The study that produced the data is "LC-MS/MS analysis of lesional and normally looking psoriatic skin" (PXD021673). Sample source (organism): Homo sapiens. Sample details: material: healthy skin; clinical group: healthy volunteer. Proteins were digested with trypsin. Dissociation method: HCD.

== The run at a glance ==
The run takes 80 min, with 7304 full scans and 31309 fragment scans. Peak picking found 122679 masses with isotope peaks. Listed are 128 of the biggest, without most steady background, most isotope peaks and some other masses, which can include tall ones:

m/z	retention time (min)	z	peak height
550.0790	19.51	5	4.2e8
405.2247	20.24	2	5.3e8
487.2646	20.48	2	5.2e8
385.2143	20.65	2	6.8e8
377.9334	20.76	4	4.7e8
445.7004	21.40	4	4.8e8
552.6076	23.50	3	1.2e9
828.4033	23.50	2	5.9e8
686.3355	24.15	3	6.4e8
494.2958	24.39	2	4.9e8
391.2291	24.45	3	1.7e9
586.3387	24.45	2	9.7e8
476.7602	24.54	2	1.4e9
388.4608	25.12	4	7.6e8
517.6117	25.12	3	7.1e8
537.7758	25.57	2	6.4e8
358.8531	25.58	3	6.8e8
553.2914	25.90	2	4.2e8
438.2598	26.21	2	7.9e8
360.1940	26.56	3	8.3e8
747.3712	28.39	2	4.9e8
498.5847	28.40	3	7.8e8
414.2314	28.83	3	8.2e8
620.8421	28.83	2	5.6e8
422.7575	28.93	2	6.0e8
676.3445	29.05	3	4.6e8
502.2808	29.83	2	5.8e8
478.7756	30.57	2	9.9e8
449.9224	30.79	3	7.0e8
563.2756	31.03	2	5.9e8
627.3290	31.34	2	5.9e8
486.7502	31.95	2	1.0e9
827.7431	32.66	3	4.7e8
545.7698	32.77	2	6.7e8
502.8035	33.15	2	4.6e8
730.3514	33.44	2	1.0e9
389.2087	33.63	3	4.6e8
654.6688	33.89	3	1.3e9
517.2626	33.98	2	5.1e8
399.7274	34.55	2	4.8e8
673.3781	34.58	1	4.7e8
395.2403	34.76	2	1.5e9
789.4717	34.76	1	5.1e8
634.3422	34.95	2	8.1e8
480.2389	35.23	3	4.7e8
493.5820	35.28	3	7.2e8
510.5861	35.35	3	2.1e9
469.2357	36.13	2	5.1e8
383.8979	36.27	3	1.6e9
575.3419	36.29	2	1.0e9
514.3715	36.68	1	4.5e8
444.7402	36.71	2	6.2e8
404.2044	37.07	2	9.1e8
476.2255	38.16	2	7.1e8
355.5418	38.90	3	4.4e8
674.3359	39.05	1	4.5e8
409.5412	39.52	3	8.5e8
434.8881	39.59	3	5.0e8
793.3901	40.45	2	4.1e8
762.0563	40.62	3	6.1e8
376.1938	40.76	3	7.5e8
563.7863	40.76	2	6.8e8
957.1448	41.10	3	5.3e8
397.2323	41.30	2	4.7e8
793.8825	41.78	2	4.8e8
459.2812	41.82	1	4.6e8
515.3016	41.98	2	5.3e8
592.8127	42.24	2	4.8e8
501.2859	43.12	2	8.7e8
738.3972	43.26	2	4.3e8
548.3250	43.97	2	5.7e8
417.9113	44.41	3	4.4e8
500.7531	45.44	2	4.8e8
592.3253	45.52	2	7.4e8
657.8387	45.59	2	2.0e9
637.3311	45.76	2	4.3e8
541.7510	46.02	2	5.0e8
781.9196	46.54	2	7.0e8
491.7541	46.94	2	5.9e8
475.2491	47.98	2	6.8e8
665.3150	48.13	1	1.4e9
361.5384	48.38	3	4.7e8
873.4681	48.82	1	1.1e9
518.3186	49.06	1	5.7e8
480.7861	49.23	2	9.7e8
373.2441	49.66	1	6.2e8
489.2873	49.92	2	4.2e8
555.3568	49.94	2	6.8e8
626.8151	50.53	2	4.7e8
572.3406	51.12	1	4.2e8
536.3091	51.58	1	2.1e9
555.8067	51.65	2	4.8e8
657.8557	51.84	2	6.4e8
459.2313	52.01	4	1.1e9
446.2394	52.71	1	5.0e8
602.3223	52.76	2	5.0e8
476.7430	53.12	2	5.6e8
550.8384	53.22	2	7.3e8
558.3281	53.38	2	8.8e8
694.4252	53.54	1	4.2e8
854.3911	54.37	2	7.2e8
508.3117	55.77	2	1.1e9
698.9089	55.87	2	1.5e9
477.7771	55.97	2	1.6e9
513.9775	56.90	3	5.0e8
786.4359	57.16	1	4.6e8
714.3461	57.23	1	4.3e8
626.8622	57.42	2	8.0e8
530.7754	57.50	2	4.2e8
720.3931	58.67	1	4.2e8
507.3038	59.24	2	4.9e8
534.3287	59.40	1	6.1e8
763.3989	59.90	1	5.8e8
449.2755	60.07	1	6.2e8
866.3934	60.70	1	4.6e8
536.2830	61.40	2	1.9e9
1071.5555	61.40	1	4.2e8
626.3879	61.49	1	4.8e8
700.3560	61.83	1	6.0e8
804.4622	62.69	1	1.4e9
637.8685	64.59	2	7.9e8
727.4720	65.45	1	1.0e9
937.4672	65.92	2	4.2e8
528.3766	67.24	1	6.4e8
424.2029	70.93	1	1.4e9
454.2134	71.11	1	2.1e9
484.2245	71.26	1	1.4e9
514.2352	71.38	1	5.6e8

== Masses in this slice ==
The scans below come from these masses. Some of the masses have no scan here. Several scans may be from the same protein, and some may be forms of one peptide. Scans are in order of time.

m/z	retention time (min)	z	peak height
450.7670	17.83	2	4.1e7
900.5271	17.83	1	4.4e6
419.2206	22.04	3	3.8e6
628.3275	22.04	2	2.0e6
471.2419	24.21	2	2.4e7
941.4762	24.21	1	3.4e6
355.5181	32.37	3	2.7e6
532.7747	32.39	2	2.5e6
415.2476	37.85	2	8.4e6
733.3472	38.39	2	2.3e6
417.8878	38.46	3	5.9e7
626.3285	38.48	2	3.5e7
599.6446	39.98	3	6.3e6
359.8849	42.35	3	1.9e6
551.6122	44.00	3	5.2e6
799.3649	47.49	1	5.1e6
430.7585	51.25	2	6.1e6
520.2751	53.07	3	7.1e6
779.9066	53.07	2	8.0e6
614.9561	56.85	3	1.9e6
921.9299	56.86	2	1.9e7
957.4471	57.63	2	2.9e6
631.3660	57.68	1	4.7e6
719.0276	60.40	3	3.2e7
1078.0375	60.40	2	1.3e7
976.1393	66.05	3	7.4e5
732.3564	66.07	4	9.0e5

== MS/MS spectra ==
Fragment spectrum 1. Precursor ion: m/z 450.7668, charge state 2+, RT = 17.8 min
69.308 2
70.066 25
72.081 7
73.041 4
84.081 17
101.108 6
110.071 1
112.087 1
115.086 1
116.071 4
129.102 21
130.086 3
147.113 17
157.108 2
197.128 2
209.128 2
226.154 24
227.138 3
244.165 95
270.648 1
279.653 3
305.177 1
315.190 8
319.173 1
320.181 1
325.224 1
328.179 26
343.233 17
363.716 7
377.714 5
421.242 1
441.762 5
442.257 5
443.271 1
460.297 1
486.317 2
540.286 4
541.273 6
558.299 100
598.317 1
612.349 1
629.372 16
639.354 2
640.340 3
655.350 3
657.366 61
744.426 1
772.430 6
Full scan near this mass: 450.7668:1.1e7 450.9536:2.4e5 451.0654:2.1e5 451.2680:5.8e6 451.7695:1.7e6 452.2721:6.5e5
Peak assignments: 147.113 -> y1 | 244.165 -> y2 | 343.233 -> y3 | 744.426 -> y7 | 443.271 -> b4 | 558.299 -> b5 | 279.653 -> b5++ | 657.366 -> b6 | 377.714 -> b7++ | 129.102 -> y1-H2O | 130.086 -> y1-NH3 | 226.154 -> y2-H2O | 227.138 -> y2-NH3 | 325.224 -> y3-H2O | 598.317 -> y6-H2O | 540.286 -> b5-H2O | 541.273 -> b5-NH3 | 270.648 -> b5-H2O++ | 639.354 -> b6-H2O | 640.340 -> b6-NH3 | 320.181 -> b6-H2O++ | 629.372 -> a6 | 441.762 -> prec-H2O++ | 442.257 -> prec-NH3++ | 197.128 -> internal VP | 70.066 -> P immonium | 72.081 -> V immonium | 84.081 -> K-NH3 immonium | 101.108 -> K immonium | 112.087 -> R-NH3 immonium
Proposed peptide: RKGTDVPK
Certainty: high, 99%

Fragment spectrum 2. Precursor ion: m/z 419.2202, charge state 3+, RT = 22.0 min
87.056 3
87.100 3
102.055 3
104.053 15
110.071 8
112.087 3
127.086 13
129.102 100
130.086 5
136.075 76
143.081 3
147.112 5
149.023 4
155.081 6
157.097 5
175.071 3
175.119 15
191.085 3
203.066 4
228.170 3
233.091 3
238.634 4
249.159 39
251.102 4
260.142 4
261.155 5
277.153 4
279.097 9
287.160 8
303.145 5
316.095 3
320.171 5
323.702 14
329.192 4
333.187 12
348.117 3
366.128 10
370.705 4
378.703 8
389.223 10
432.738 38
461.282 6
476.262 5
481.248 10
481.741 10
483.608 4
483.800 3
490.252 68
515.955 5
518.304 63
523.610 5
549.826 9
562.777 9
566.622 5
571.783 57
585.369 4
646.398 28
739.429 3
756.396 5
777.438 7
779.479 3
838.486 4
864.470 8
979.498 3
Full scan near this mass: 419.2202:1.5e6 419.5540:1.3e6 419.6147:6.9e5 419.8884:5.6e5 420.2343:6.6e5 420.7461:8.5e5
Peak assignments: 175.119 -> y1 | 333.187 -> y3 | 461.282 -> y4 | 518.304 -> y5 | 646.398 -> y6 | 323.702 -> y6++ | 777.438 -> y7 | 389.223 -> y7++ | 864.470 -> y8 | 432.738 -> y8++ | 979.498 -> y9 | 490.252 -> y9++ | 571.783 -> y10++ | 277.153 -> b2 | 481.248 -> y9-H2O++ | 562.777 -> y10-H2O++ | 481.741 -> b9-H2O++ | 249.159 -> a2 | 175.071 -> internal DS-CO | 203.066 -> internal DS | 251.102 -> internal YD-CO | 260.142 -> internal MK | 279.097 -> internal YD | 348.117 -> internal YDS-H2O | 366.128 -> internal YDS | 104.053 -> M immonium | 112.087 -> R-NH3 immonium | 136.075 -> Y immonium
Proposed peptide: LYDSMKGKGTR
Certainty: high, 99%

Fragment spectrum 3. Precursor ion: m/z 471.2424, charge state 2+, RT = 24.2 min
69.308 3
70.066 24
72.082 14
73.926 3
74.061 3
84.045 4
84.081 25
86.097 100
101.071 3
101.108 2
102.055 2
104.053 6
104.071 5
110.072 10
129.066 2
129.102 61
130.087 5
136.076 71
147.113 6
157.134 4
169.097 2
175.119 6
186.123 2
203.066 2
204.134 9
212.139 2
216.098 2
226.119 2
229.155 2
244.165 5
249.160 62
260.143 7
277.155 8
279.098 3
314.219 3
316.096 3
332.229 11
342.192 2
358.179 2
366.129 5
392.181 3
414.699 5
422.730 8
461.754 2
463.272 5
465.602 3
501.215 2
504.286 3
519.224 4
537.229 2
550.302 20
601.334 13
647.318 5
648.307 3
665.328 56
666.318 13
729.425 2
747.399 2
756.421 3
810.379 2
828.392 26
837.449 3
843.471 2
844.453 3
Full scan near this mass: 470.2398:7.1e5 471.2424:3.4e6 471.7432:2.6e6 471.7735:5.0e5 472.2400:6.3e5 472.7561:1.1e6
Relative to scan 2, this peptide measures about 314.17 Da lighter. Recurring here: that scan's b2. Moved by the same mass: scan 2's y4 to 147.113 (y1 here), y5 to 204.134 (y2 here), y6 to 332.229 (y3 here), y7 to 463.272 (y4 here), y8 to 550.302 (y5 here).
Peak assignments: 147.113 -> y1 | 204.134 -> y2 | 332.229 -> y3 | 463.272 -> y4 | 550.302 -> y5 | 665.328 -> y6 | 828.392 -> y7 | 414.699 -> y7++ | 277.155 -> b2 | 392.181 -> b3 | 129.102 -> y1-H2O | 130.087 -> y1-NH3 | 186.123 -> y2-H2O | 314.219 -> y3-H2O | 647.318 -> y6-H2O | 648.307 -> y6-NH3 | 810.379 -> y7-H2O | 249.160 -> a2 | 203.066 -> internal DS | 260.143 -> internal MK | 279.098 -> internal YD | 366.129 -> internal YDS | 84.081 -> K-NH3 immonium | 86.097 -> L/I immonium | 101.108 -> K immonium | 104.053 -> M immonium | 136.076 -> Y immonium
Proposed peptide: LYDSMKGK
Certainty: high, 99%

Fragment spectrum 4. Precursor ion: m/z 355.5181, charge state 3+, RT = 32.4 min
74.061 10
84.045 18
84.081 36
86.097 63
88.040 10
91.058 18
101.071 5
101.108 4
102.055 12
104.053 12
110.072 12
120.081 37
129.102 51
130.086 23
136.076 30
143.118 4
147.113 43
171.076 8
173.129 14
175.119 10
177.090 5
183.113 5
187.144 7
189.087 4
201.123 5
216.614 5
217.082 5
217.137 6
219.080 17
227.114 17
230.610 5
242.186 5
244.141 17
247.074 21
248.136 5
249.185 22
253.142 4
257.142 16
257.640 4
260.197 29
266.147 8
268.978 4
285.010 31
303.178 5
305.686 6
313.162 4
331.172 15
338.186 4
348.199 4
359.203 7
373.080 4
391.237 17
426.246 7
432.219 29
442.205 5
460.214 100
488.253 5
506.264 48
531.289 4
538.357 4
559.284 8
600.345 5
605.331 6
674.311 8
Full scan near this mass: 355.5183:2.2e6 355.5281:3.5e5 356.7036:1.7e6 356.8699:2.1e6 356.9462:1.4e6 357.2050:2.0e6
Peak assignments: 147.113 -> y1 | 74.061 -> y1++ | 260.197 -> y2 | 391.237 -> y3 | 506.264 -> y4 | 605.331 -> y5 | 244.141 -> b2 | 331.172 -> b3 | 460.214 -> b4 | 230.610 -> b4++ | 559.284 -> b5 | 674.311 -> b6 | 129.102 -> y1-H2O | 130.086 -> y1-NH3 | 242.186 -> y2-H2O | 488.253 -> y4-H2O | 227.114 -> b2-NH3 | 313.162 -> b3-H2O | 442.205 -> b4-H2O | 303.178 -> a3 | 432.219 -> a4 | 531.289 -> a5 | 189.087 -> internal SE-CO | 217.082 -> internal SE | 219.080 -> internal DM-CO | 247.074 -> internal DM | 84.045 -> E-H2O immonium | 84.081 -> K-NH3 immonium | 86.097 -> L/I immonium | 88.040 -> D immonium | 101.108 -> K immonium | 102.055 -> E immonium | 104.053 -> M immonium
Proposed peptide: SRSEVDMLK
Certainty: high, 99%

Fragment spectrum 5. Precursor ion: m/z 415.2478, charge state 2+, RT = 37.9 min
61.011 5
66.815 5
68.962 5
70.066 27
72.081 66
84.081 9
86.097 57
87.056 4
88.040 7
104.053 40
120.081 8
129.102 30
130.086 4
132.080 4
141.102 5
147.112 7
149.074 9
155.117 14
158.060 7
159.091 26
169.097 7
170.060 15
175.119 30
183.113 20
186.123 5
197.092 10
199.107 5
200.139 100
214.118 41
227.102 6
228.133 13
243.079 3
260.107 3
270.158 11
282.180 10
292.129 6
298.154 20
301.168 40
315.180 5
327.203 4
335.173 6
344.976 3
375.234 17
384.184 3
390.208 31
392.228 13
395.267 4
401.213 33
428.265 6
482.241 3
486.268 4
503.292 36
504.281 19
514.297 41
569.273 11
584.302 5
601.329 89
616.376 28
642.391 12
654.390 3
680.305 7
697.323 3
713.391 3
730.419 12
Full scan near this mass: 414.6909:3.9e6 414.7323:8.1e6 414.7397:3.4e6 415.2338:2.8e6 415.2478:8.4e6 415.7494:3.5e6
Peak assignments: 175.119 -> y1 | 390.208 -> y3 | 503.292 -> y4 | 616.376 -> y5 | 730.419 -> y6 | 214.118 -> b2 | 327.203 -> b3 | 486.268 -> y4-NH3 | 713.391 -> y6-NH3 | 197.092 -> b2-NH3 | 186.123 -> a2 | 72.081 -> V immonium | 86.097 -> L/I immonium | 87.056 -> N immonium
Proposed peptide: VNILTNR
Certainty: high, 98%

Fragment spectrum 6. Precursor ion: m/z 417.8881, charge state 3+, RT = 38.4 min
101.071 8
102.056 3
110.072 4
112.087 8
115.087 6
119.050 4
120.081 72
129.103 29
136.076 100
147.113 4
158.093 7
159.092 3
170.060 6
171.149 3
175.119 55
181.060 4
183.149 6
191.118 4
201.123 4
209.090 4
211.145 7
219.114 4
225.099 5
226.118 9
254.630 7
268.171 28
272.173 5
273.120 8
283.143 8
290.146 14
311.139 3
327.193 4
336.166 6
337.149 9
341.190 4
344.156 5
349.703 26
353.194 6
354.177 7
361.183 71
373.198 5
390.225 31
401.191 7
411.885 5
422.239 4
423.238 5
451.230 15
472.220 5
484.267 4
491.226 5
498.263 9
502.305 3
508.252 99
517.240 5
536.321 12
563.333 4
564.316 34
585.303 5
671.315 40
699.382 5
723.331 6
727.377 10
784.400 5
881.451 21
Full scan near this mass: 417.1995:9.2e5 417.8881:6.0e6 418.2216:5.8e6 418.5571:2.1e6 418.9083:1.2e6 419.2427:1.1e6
Peak assignments: 175.119 -> y1 | 290.146 -> y2 | 361.183 -> y3 | 508.252 -> y4 | 254.630 -> y4++ | 671.315 -> y5 | 784.400 -> y6 | 881.451 -> y7 | 158.093 -> y1-NH3 | 273.120 -> y2-NH3 | 344.156 -> y3-NH3 | 491.226 -> y4-NH3 | 225.099 -> b2-H2O | 353.194 -> b3-H2O | 354.177 -> b3-NH3 | 451.230 -> b4-NH3 | 226.118 -> b4-NH3++ | 563.333 -> b5-H2O | 564.316 -> b5-NH3 | 727.377 -> b6-NH3 | 101.071 -> a1 | 411.885 -> prec-H2O+++ | 183.149 -> internal PL-CO | 191.118 -> internal FA-CO | 211.145 -> internal PL | 219.114 -> internal FA | 283.143 -> internal YF-CO | 311.139 -> internal YF | 502.305 -> internal KPLY | 112.087 -> R-NH3 immonium | 120.081 -> F immonium | 136.076 -> Y immonium
Proposed peptide: QNKPLYFADR
Certainty: high, 99%

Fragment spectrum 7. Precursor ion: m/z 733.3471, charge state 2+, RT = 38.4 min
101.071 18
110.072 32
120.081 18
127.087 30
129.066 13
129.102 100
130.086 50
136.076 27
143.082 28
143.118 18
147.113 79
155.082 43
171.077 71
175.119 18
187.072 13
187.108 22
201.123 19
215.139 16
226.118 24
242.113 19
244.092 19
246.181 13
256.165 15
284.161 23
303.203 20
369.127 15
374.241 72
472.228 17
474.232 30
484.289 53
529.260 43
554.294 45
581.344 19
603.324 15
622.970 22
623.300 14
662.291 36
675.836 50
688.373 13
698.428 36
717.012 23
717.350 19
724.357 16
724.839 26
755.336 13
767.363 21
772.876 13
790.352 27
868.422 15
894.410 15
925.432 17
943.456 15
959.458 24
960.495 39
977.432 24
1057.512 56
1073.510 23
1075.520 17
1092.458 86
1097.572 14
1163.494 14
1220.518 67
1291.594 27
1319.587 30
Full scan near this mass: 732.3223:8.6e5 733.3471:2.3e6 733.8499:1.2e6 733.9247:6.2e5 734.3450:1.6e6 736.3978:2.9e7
Peak assignments: 147.113 -> y1 | 246.181 -> y2 | 303.203 -> y3 | 374.241 -> y4 | 554.294 -> y10++ | 675.836 -> y12++ | 244.092 -> b2 | 977.432 -> b8 | 1092.458 -> b9 | 1163.494 -> b10 | 1220.518 -> b11 | 1319.587 -> b12 | 129.102 -> y1-H2O | 130.086 -> y1-NH3 | 1291.594 -> a12 | 724.839 -> prec-NH3++ | 101.071 -> Q immonium | 136.076 -> Y immonium
Proposed peptide: DQDARDLYDAGVK
Certainty: high, 99%

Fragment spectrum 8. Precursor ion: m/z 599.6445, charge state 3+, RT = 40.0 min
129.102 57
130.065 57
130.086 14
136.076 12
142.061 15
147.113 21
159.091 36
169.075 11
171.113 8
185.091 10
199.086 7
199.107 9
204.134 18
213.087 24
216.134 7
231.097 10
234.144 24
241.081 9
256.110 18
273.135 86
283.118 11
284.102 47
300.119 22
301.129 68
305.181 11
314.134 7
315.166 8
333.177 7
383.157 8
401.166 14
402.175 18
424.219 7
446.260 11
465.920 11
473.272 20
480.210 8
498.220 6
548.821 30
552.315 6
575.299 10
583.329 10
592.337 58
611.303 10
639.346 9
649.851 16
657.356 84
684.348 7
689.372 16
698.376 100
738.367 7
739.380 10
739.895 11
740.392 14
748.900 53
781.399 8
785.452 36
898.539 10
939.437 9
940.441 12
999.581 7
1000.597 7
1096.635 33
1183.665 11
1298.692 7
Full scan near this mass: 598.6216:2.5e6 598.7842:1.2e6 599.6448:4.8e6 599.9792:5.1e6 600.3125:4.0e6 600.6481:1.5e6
Peak assignments: 147.113 -> y1 | 234.144 -> y2 | 305.181 -> y3 | 473.272 -> y5 | 657.356 -> y7 | 785.452 -> y8 | 898.539 -> y9 | 999.581 -> y10 | 1096.635 -> y11 | 548.821 -> y11++ | 1183.665 -> y12 | 592.337 -> y12++ | 1298.692 -> y13 | 649.851 -> y13++ | 698.376 -> y14++ | 465.920 -> y14+++ | 748.900 -> y15++ | 301.129 -> b2 | 402.175 -> b3 | 129.102 -> y1-H2O | 130.086 -> y1-NH3 | 216.134 -> y2-H2O | 639.346 -> y7-H2O | 583.329 -> y12-H2O++ | 689.372 -> y14-H2O++ | 739.895 -> y15-H2O++ | 740.392 -> y15-NH3++ | 283.118 -> b2-H2O | 284.102 -> b2-NH3 | 738.367 -> b14-NH3++ | 273.135 -> a2 | 171.113 -> internal TP-CO | 185.091 -> internal SP | 199.107 -> internal TP | 213.087 -> internal PD | 300.119 -> internal PDS | 314.134 -> internal TPD | 401.166 -> internal TPDS | 424.219 -> internal PSPAA | 498.220 -> internal PDSPT | 611.303 -> internal PDSPTI | 159.091 -> W immonium
Proposed peptide: NWTPDSPTIKPSPAASK
Certainty: high, 99%

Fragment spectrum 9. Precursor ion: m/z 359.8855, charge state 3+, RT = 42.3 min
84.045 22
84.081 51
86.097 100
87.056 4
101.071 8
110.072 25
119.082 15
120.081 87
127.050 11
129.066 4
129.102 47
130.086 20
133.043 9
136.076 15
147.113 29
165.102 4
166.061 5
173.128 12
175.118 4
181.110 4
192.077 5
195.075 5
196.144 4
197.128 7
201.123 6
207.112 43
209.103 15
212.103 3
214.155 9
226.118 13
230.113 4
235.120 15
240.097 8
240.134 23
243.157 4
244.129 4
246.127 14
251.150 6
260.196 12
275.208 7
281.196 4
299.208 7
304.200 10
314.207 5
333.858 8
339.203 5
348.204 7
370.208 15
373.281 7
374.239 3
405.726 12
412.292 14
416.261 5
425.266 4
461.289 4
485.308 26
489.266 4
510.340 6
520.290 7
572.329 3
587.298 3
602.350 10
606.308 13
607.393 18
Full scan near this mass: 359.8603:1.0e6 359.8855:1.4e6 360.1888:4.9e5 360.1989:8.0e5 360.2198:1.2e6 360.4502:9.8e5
Peak assignments: 147.113 -> y1 | 260.196 -> y2 | 373.281 -> y3 | 510.340 -> y4 | 607.393 -> y5 | 304.200 -> y5++ | 230.113 -> b2 | 129.102 -> y1-H2O | 130.086 -> y1-NH3 | 416.261 -> y7-NH3++ | 212.103 -> b2-H2O | 339.203 -> internal QLP | 348.204 -> internal LPH | 370.208 -> internal QQL | 461.289 -> internal LPHL | 84.045 -> Q-NH3 immonium | 84.081 -> K-NH3 immonium | 86.097 -> L/I immonium | 101.071 -> Q immonium | 110.072 -> H immonium
Proposed peptide: TQQLPHLLK
Certainty: high, 99%

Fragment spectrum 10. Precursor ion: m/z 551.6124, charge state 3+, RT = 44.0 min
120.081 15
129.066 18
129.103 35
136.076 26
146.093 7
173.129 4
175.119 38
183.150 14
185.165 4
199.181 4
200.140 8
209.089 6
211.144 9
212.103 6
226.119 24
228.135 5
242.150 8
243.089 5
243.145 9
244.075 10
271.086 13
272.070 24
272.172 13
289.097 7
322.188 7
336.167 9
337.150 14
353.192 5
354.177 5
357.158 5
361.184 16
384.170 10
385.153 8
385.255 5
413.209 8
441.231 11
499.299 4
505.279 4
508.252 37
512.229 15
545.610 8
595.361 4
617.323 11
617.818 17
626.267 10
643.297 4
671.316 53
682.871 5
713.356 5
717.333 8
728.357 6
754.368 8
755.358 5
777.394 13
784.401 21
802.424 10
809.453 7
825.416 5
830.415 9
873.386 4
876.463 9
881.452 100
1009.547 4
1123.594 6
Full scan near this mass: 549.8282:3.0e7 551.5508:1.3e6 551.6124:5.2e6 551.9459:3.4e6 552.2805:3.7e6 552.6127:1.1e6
Relative to scan 6, the neutral mass is about 401.17 Da heavier. The peaks in common include that scan's y1, y3, y4, y5, y6 and y7.
Peak assignments: 175.119 -> y1 | 361.184 -> y3 | 508.252 -> y4 | 671.316 -> y5 | 784.401 -> y6 | 881.452 -> y7 | 441.231 -> y7++ | 1009.547 -> y8 | 505.279 -> y8++ | 1123.594 -> y9 | 682.871 -> y11++ | 289.097 -> b2 | 617.323 -> y10-H2O++ | 617.818 -> y10-NH3++ | 271.086 -> b2-H2O | 272.070 -> b2-NH3 | 384.170 -> b3-H2O | 385.153 -> b3-NH3 | 512.229 -> b4-H2O | 626.267 -> b5-H2O | 754.368 -> b6-H2O | 755.358 -> b6-NH3 | 545.610 -> prec-H2O+++ | 183.150 -> internal PL-CO | 211.144 -> internal PL | 242.150 -> internal IQ | 243.145 -> internal NK | 120.081 -> F immonium | 136.076 -> Y immonium
Proposed peptide: QC(+57.02)IQNKPLYFADR
Certainty: high, 99%

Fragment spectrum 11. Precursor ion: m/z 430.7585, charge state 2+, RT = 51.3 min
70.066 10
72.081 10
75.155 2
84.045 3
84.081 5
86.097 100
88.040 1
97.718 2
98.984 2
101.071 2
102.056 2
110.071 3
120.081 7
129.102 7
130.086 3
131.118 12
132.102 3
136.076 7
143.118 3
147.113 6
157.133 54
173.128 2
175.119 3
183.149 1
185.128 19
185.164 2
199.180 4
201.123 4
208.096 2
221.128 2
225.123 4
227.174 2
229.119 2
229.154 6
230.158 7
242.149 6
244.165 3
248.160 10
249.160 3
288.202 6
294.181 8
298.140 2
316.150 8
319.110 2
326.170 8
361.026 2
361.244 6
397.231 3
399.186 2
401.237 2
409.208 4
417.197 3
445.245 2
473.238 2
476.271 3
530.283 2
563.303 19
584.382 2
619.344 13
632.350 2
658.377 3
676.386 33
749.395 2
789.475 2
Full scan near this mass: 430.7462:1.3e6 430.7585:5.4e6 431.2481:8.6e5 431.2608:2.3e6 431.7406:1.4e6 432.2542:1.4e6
Peak assignments: 147.113 -> y1 | 248.160 -> y2 | 361.244 -> y3 | 476.271 -> y4 | 563.303 -> y5 | 676.386 -> y6 | 789.475 -> y7 | 185.128 -> b2 | 129.102 -> y1-H2O | 130.086 -> y1-NH3 | 658.377 -> y6-H2O | 157.133 -> a2 | 173.128 -> internal LS-CO | 199.180 -> internal LL-CO | 201.123 -> internal LS | 227.174 -> internal LL | 229.119 -> internal DL | 298.140 -> internal LSD-H2O | 316.150 -> internal LSD | 417.197 -> internal SDLT | 84.081 -> K-NH3 immonium | 86.097 -> L/I immonium | 88.040 -> D immonium
Proposed peptide: ALLSDLTK
Certainty: high, 99%

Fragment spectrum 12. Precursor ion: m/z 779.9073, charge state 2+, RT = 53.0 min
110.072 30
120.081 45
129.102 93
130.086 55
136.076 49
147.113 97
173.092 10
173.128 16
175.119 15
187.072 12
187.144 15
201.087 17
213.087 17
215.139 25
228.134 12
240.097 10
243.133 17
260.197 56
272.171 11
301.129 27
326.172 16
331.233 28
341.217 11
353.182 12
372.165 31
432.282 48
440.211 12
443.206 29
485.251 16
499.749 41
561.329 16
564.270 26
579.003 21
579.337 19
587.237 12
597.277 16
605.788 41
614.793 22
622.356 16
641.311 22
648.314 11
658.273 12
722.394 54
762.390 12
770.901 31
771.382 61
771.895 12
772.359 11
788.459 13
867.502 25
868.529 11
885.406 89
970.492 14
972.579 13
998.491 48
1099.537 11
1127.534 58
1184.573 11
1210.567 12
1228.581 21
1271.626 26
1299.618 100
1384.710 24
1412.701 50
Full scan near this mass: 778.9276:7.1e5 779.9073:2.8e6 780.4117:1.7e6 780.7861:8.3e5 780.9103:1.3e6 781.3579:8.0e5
Peak assignments: 147.113 -> y1 | 260.197 -> y2 | 331.233 -> y3 | 432.282 -> y4 | 561.329 -> y5 | 972.579 -> y9 | 622.356 -> y11++ | 722.394 -> y13++ | 187.072 -> b2 | 587.237 -> b5 | 658.273 -> b6 | 885.406 -> b8 | 443.206 -> b8++ | 998.491 -> b9 | 499.749 -> b9++ | 1127.534 -> b10 | 564.270 -> b10++ | 1228.581 -> b11 | 614.793 -> b11++ | 1299.618 -> b12 | 1412.701 -> b13 | 129.102 -> y1-H2O | 130.086 -> y1-NH3 | 1210.567 -> b11-H2O | 605.788 -> b11-H2O++ | 641.311 -> b12-H2O++ | 970.492 -> a9 | 1099.537 -> a10 | 1271.626 -> a12 | 1384.710 -> a13 | 770.901 -> prec-H2O++ | 173.092 -> internal TA | 201.087 -> internal AE | 215.139 -> internal IE-CO | 228.134 -> internal LN | 243.133 -> internal IE | 341.217 -> internal LNI
Proposed peptide: DAERDALNIETAIK
Certainty: high, 99%

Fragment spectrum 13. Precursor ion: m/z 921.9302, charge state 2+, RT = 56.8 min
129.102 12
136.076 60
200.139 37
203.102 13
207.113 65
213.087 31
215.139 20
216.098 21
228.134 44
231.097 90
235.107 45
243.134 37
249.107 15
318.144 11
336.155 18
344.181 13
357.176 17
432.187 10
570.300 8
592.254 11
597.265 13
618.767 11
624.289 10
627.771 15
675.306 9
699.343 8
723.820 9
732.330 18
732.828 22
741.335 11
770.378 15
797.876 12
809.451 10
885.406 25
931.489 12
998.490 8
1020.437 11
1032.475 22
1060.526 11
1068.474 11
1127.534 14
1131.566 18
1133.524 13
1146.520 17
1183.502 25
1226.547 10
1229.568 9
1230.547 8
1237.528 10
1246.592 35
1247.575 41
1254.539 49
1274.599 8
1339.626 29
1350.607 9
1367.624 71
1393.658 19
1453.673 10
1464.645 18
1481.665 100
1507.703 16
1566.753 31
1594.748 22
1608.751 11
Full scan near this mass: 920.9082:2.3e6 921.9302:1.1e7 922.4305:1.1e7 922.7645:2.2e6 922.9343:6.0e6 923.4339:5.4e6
Peak assignments: 249.107 -> y2 | 931.489 -> y8 | 1060.526 -> y9 | 1131.566 -> y10 | 1246.592 -> y11 | 1393.658 -> y12 | 1507.703 -> y13 | 1608.751 -> y14 | 235.107 -> b2 | 336.155 -> b3 | 597.265 -> b5 | 1068.474 -> b9 | 1183.502 -> b10 | 592.254 -> b10++ | 1254.539 -> b11 | 627.771 -> b11++ | 1367.624 -> b12 | 1481.665 -> b13 | 741.335 -> b13++ | 1594.748 -> b14 | 797.876 -> b14++ | 231.097 -> y2-H2O | 344.181 -> y3-H2O | 1229.568 -> y11-NH3 | 318.144 -> b3-H2O | 432.187 -> b4-H2O | 618.767 -> b11-H2O++ | 1350.607 -> b12-NH3 | 675.306 -> b12-H2O++ | 1464.645 -> b13-NH3 | 732.330 -> b13-H2O++ | 732.828 -> b13-NH3++ | 207.113 -> a2 | 1226.547 -> a11 | 1339.626 -> a12 | 1453.673 -> a13 | 1566.753 -> a14 | 200.139 -> internal LN-CO | 215.139 -> internal IE-CO | 216.098 -> internal TN | 228.134 -> internal LN | 243.134 -> internal IE | 357.176 -> internal NIE | 136.076 -> Y immonium
Proposed peptide: AYTNFDAERDALNIET
Certainty: high, 99%

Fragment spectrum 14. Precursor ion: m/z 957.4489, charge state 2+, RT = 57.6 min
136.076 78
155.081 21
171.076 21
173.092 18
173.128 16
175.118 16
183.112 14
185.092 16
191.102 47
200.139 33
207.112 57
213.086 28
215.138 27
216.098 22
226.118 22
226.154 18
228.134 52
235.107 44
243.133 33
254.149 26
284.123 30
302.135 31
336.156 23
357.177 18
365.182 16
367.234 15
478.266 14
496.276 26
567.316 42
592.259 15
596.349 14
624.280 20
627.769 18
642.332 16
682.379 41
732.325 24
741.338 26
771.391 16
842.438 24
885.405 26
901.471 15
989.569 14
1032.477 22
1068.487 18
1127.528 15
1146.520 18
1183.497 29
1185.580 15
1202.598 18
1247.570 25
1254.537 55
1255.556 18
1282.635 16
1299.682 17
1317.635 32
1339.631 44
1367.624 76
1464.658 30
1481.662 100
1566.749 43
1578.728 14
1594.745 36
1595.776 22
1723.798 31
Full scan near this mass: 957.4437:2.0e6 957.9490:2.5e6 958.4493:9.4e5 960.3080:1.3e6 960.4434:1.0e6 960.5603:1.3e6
Relative to scan 13, the neutral mass is about 71.04 Da heavier. Shared peaks include that scan's b10, b10++, b11, b11++, b12, b13, b13++ and b14. Moved by the same mass: scan 13's y10 to 1202.598 (y11 here), y11 to 1317.635 (y12 here), y13 to 1578.728 (y14 here).
Peak assignments: 191.102 -> y2 | 1202.598 -> y11 | 1317.635 -> y12 | 1578.728 -> y14 | 235.107 -> b2 | 336.156 -> b3 | 1068.487 -> b9 | 1183.497 -> b10 | 592.259 -> b10++ | 1254.537 -> b11 | 627.769 -> b11++ | 1367.624 -> b12 | 1481.662 -> b13 | 741.338 -> b13++ | 1594.745 -> b14 | 1723.798 -> b15 | 173.092 -> y2-H2O | 302.135 -> y3-H2O | 1185.580 -> y11-NH3 | 1464.658 -> b13-NH3 | 732.325 -> b13-H2O++ | 207.112 -> a2 | 1339.631 -> a12 | 1566.749 -> a14 | 200.139 -> internal LN-CO | 215.138 -> internal IE-CO | 216.098 -> internal TN | 228.134 -> internal LN | 243.133 -> internal IE | 357.177 -> internal NIE | 136.076 -> Y immonium
Proposed peptide: AYTNFDAERDALNIETA
Certainty: high, 99%

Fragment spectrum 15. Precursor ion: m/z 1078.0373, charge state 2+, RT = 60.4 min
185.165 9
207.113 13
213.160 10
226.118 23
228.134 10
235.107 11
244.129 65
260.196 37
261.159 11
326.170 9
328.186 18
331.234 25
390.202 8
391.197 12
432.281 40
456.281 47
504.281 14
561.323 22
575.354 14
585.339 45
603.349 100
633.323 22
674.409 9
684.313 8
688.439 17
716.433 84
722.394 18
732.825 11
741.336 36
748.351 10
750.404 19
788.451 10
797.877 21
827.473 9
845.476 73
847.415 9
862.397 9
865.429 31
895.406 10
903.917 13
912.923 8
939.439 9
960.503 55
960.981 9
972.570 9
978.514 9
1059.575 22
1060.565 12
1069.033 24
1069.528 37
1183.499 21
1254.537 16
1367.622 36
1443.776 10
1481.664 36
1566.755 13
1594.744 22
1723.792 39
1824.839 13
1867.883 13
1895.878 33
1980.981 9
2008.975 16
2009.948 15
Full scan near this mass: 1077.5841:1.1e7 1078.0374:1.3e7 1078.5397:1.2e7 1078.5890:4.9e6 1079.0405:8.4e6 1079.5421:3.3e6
Compared with scan 14, the neutral mass is about 241.18 Da heavier. Shared peaks include that scan's b2, b10, b11, b12, b13, b13++, b14 and b15. Shifted by that mass: scan 14's y2 to 432.281 (y4 here), y11 to 1443.776 (y13 here).
Peak assignments: 260.196 -> y2 | 331.234 -> y3 | 432.281 -> y4 | 561.323 -> y5 | 674.409 -> y6 | 788.451 -> y7 | 972.570 -> y9 | 1443.776 -> y13 | 722.394 -> y13++ | 960.981 -> y17++ | 235.107 -> b2 | 1183.499 -> b10 | 1254.537 -> b11 | 1367.622 -> b12 | 684.313 -> b12++ | 1481.664 -> b13 | 741.336 -> b13++ | 1594.744 -> b14 | 797.877 -> b14++ | 1723.792 -> b15 | 862.397 -> b15++ | 1824.839 -> b16 | 912.923 -> b16++ | 1895.878 -> b17 | 2008.975 -> b18 | 732.825 -> b13-NH3++ | 903.917 -> b16-H2O++ | 939.439 -> b17-H2O++ | 207.113 -> a2 | 1566.755 -> a14 | 1867.883 -> a17 | 1069.033 -> prec-H2O++ | 1069.528 -> prec-NH3++ | 228.134 -> internal LN
Proposed peptide: AYTNFDAERDALNIETAIK
Certainty: high, 99%

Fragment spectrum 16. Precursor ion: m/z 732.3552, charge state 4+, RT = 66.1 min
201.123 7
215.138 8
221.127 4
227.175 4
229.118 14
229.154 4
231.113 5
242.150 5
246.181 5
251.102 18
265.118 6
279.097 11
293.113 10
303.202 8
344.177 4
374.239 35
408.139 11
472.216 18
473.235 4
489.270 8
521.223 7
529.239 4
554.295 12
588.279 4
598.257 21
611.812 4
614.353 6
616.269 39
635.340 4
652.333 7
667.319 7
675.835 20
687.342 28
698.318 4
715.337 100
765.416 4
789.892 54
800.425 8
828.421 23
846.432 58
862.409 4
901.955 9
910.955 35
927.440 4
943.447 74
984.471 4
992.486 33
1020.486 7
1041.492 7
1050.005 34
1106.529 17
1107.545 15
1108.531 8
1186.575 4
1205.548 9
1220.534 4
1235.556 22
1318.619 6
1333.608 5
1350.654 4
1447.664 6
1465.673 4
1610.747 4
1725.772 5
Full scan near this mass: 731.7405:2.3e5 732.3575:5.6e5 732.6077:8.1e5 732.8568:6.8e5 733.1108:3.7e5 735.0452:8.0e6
Relative to scan 7, the neutral mass is about 1460.71 Da heavier. The peaks in common include that scan's y2, y3, y4, y10++ and y12++.
Peak assignments: 246.181 -> y2 | 303.202 -> y3 | 374.239 -> y4 | 489.270 -> y5 | 652.333 -> y6 | 765.416 -> y7 | 554.295 -> y10++ | 611.812 -> y11++ | 1350.654 -> y12 | 675.835 -> y12++ | 1465.673 -> y13 | 789.892 -> y14++ | 846.432 -> y15++ | 910.955 -> y16++ | 992.486 -> y17++ | 1050.005 -> y18++ | 472.216 -> b4 | 529.239 -> b5 | 265.118 -> b5++ | 616.269 -> b6 | 715.337 -> b7 | 828.421 -> b8 | 943.447 -> b9 | 1106.529 -> b10 | 1235.556 -> b11 | 927.440 -> b25+++ | 229.154 -> y2-NH3 | 667.319 -> y12-NH3++ | 1447.664 -> y13-H2O | 901.955 -> y16-H2O++ | 1041.492 -> y18-NH3++ | 598.257 -> b6-H2O | 698.318 -> b7-NH3 | 687.342 -> a7 | 800.425 -> a8 | 201.123 -> internal ID-CO | 227.175 -> internal LI | 229.118 -> internal ID | 251.102 -> internal DY-CO | 279.097 -> internal DY | 293.113 -> internal YE | 408.139 -> internal DYE | 521.223 -> internal IDYE
Proposed peptide: RAEDGSVIDYELIDQDARDLYDAGVK
Certainty: high, 99%

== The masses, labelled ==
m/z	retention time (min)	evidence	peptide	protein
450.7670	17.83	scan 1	RKGTDVPK	ANXA2 (or a close relative)
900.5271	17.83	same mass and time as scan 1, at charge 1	RKGTDVPK	ANXA2 (or a close relative)
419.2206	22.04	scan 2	LYDSMKGKGTR	ANXA2 (or a close relative)
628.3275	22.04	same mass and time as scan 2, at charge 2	LYDSMKGKGTR	ANXA2 (or a close relative)
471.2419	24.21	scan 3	LYDSMKGK	ANXA2 (or a close relative)
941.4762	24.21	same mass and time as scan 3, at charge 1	LYDSMKGK	ANXA2 (or a close relative)
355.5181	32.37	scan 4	SRSEVDMLK	ANXA2 (or a close relative)
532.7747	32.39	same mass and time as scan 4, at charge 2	SRSEVDMLK	ANXA2 (or a close relative)
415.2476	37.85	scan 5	VNILTNR	ANXA2
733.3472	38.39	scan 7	DQDARDLYDAGVK	ANXA2
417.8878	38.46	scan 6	QNKPLYFADR	ANXA2
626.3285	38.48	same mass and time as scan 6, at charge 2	QNKPLYFADR	ANXA2
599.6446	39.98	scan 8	NWTPDSPTIKPSPAASK	PRDX3
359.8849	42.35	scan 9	TQQLPHLLK	S100A13
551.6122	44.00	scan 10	QC(+57.02)IQNKPLYFADR	ANXA2
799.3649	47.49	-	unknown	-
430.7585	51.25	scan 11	ALLSDLTK	PRDX3
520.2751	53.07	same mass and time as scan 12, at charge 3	DAERDALNIETAIK	ANXA2 (or a close relative)
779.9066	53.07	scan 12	DAERDALNIETAIK	ANXA2 (or a close relative)
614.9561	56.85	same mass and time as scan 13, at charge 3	AYTNFDAERDALNIET	ANXA2 (or a close relative)
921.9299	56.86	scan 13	AYTNFDAERDALNIET	ANXA2 (or a close relative)
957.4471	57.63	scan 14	AYTNFDAERDALNIETA	ANXA2 (or a close relative)
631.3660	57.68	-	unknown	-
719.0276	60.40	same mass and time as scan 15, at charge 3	AYTNFDAERDALNIETAIK	ANXA2 (or a close relative)
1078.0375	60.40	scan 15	AYTNFDAERDALNIETAIK	ANXA2 (or a close relative)
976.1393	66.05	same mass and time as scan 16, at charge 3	RAEDGSVIDYELIDQDARDLYDAGVK	ANXA2
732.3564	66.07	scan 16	RAEDGSVIDYELIDQDARDLYDAGVK	ANXA2

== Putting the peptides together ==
- Scans 1, 2, 3, 4, 5, 6, 7, 10, 12, 13, 14, 15 and 16: 13 peptides of Annexin A2 (ANXA2, P07355). These scans cover residues 29-47, 57-63, 179-212, 261-284 and 294-302 of its 339 residues. 8 of the peptides could also come from a close relative.
- Scans 8 and 11: 2 peptides of Thioredoxin-dependent peroxide reductase, mitochondrial (PRDX3, P30048). These scans cover residues 159-166 and 232-248 of its 256 residues.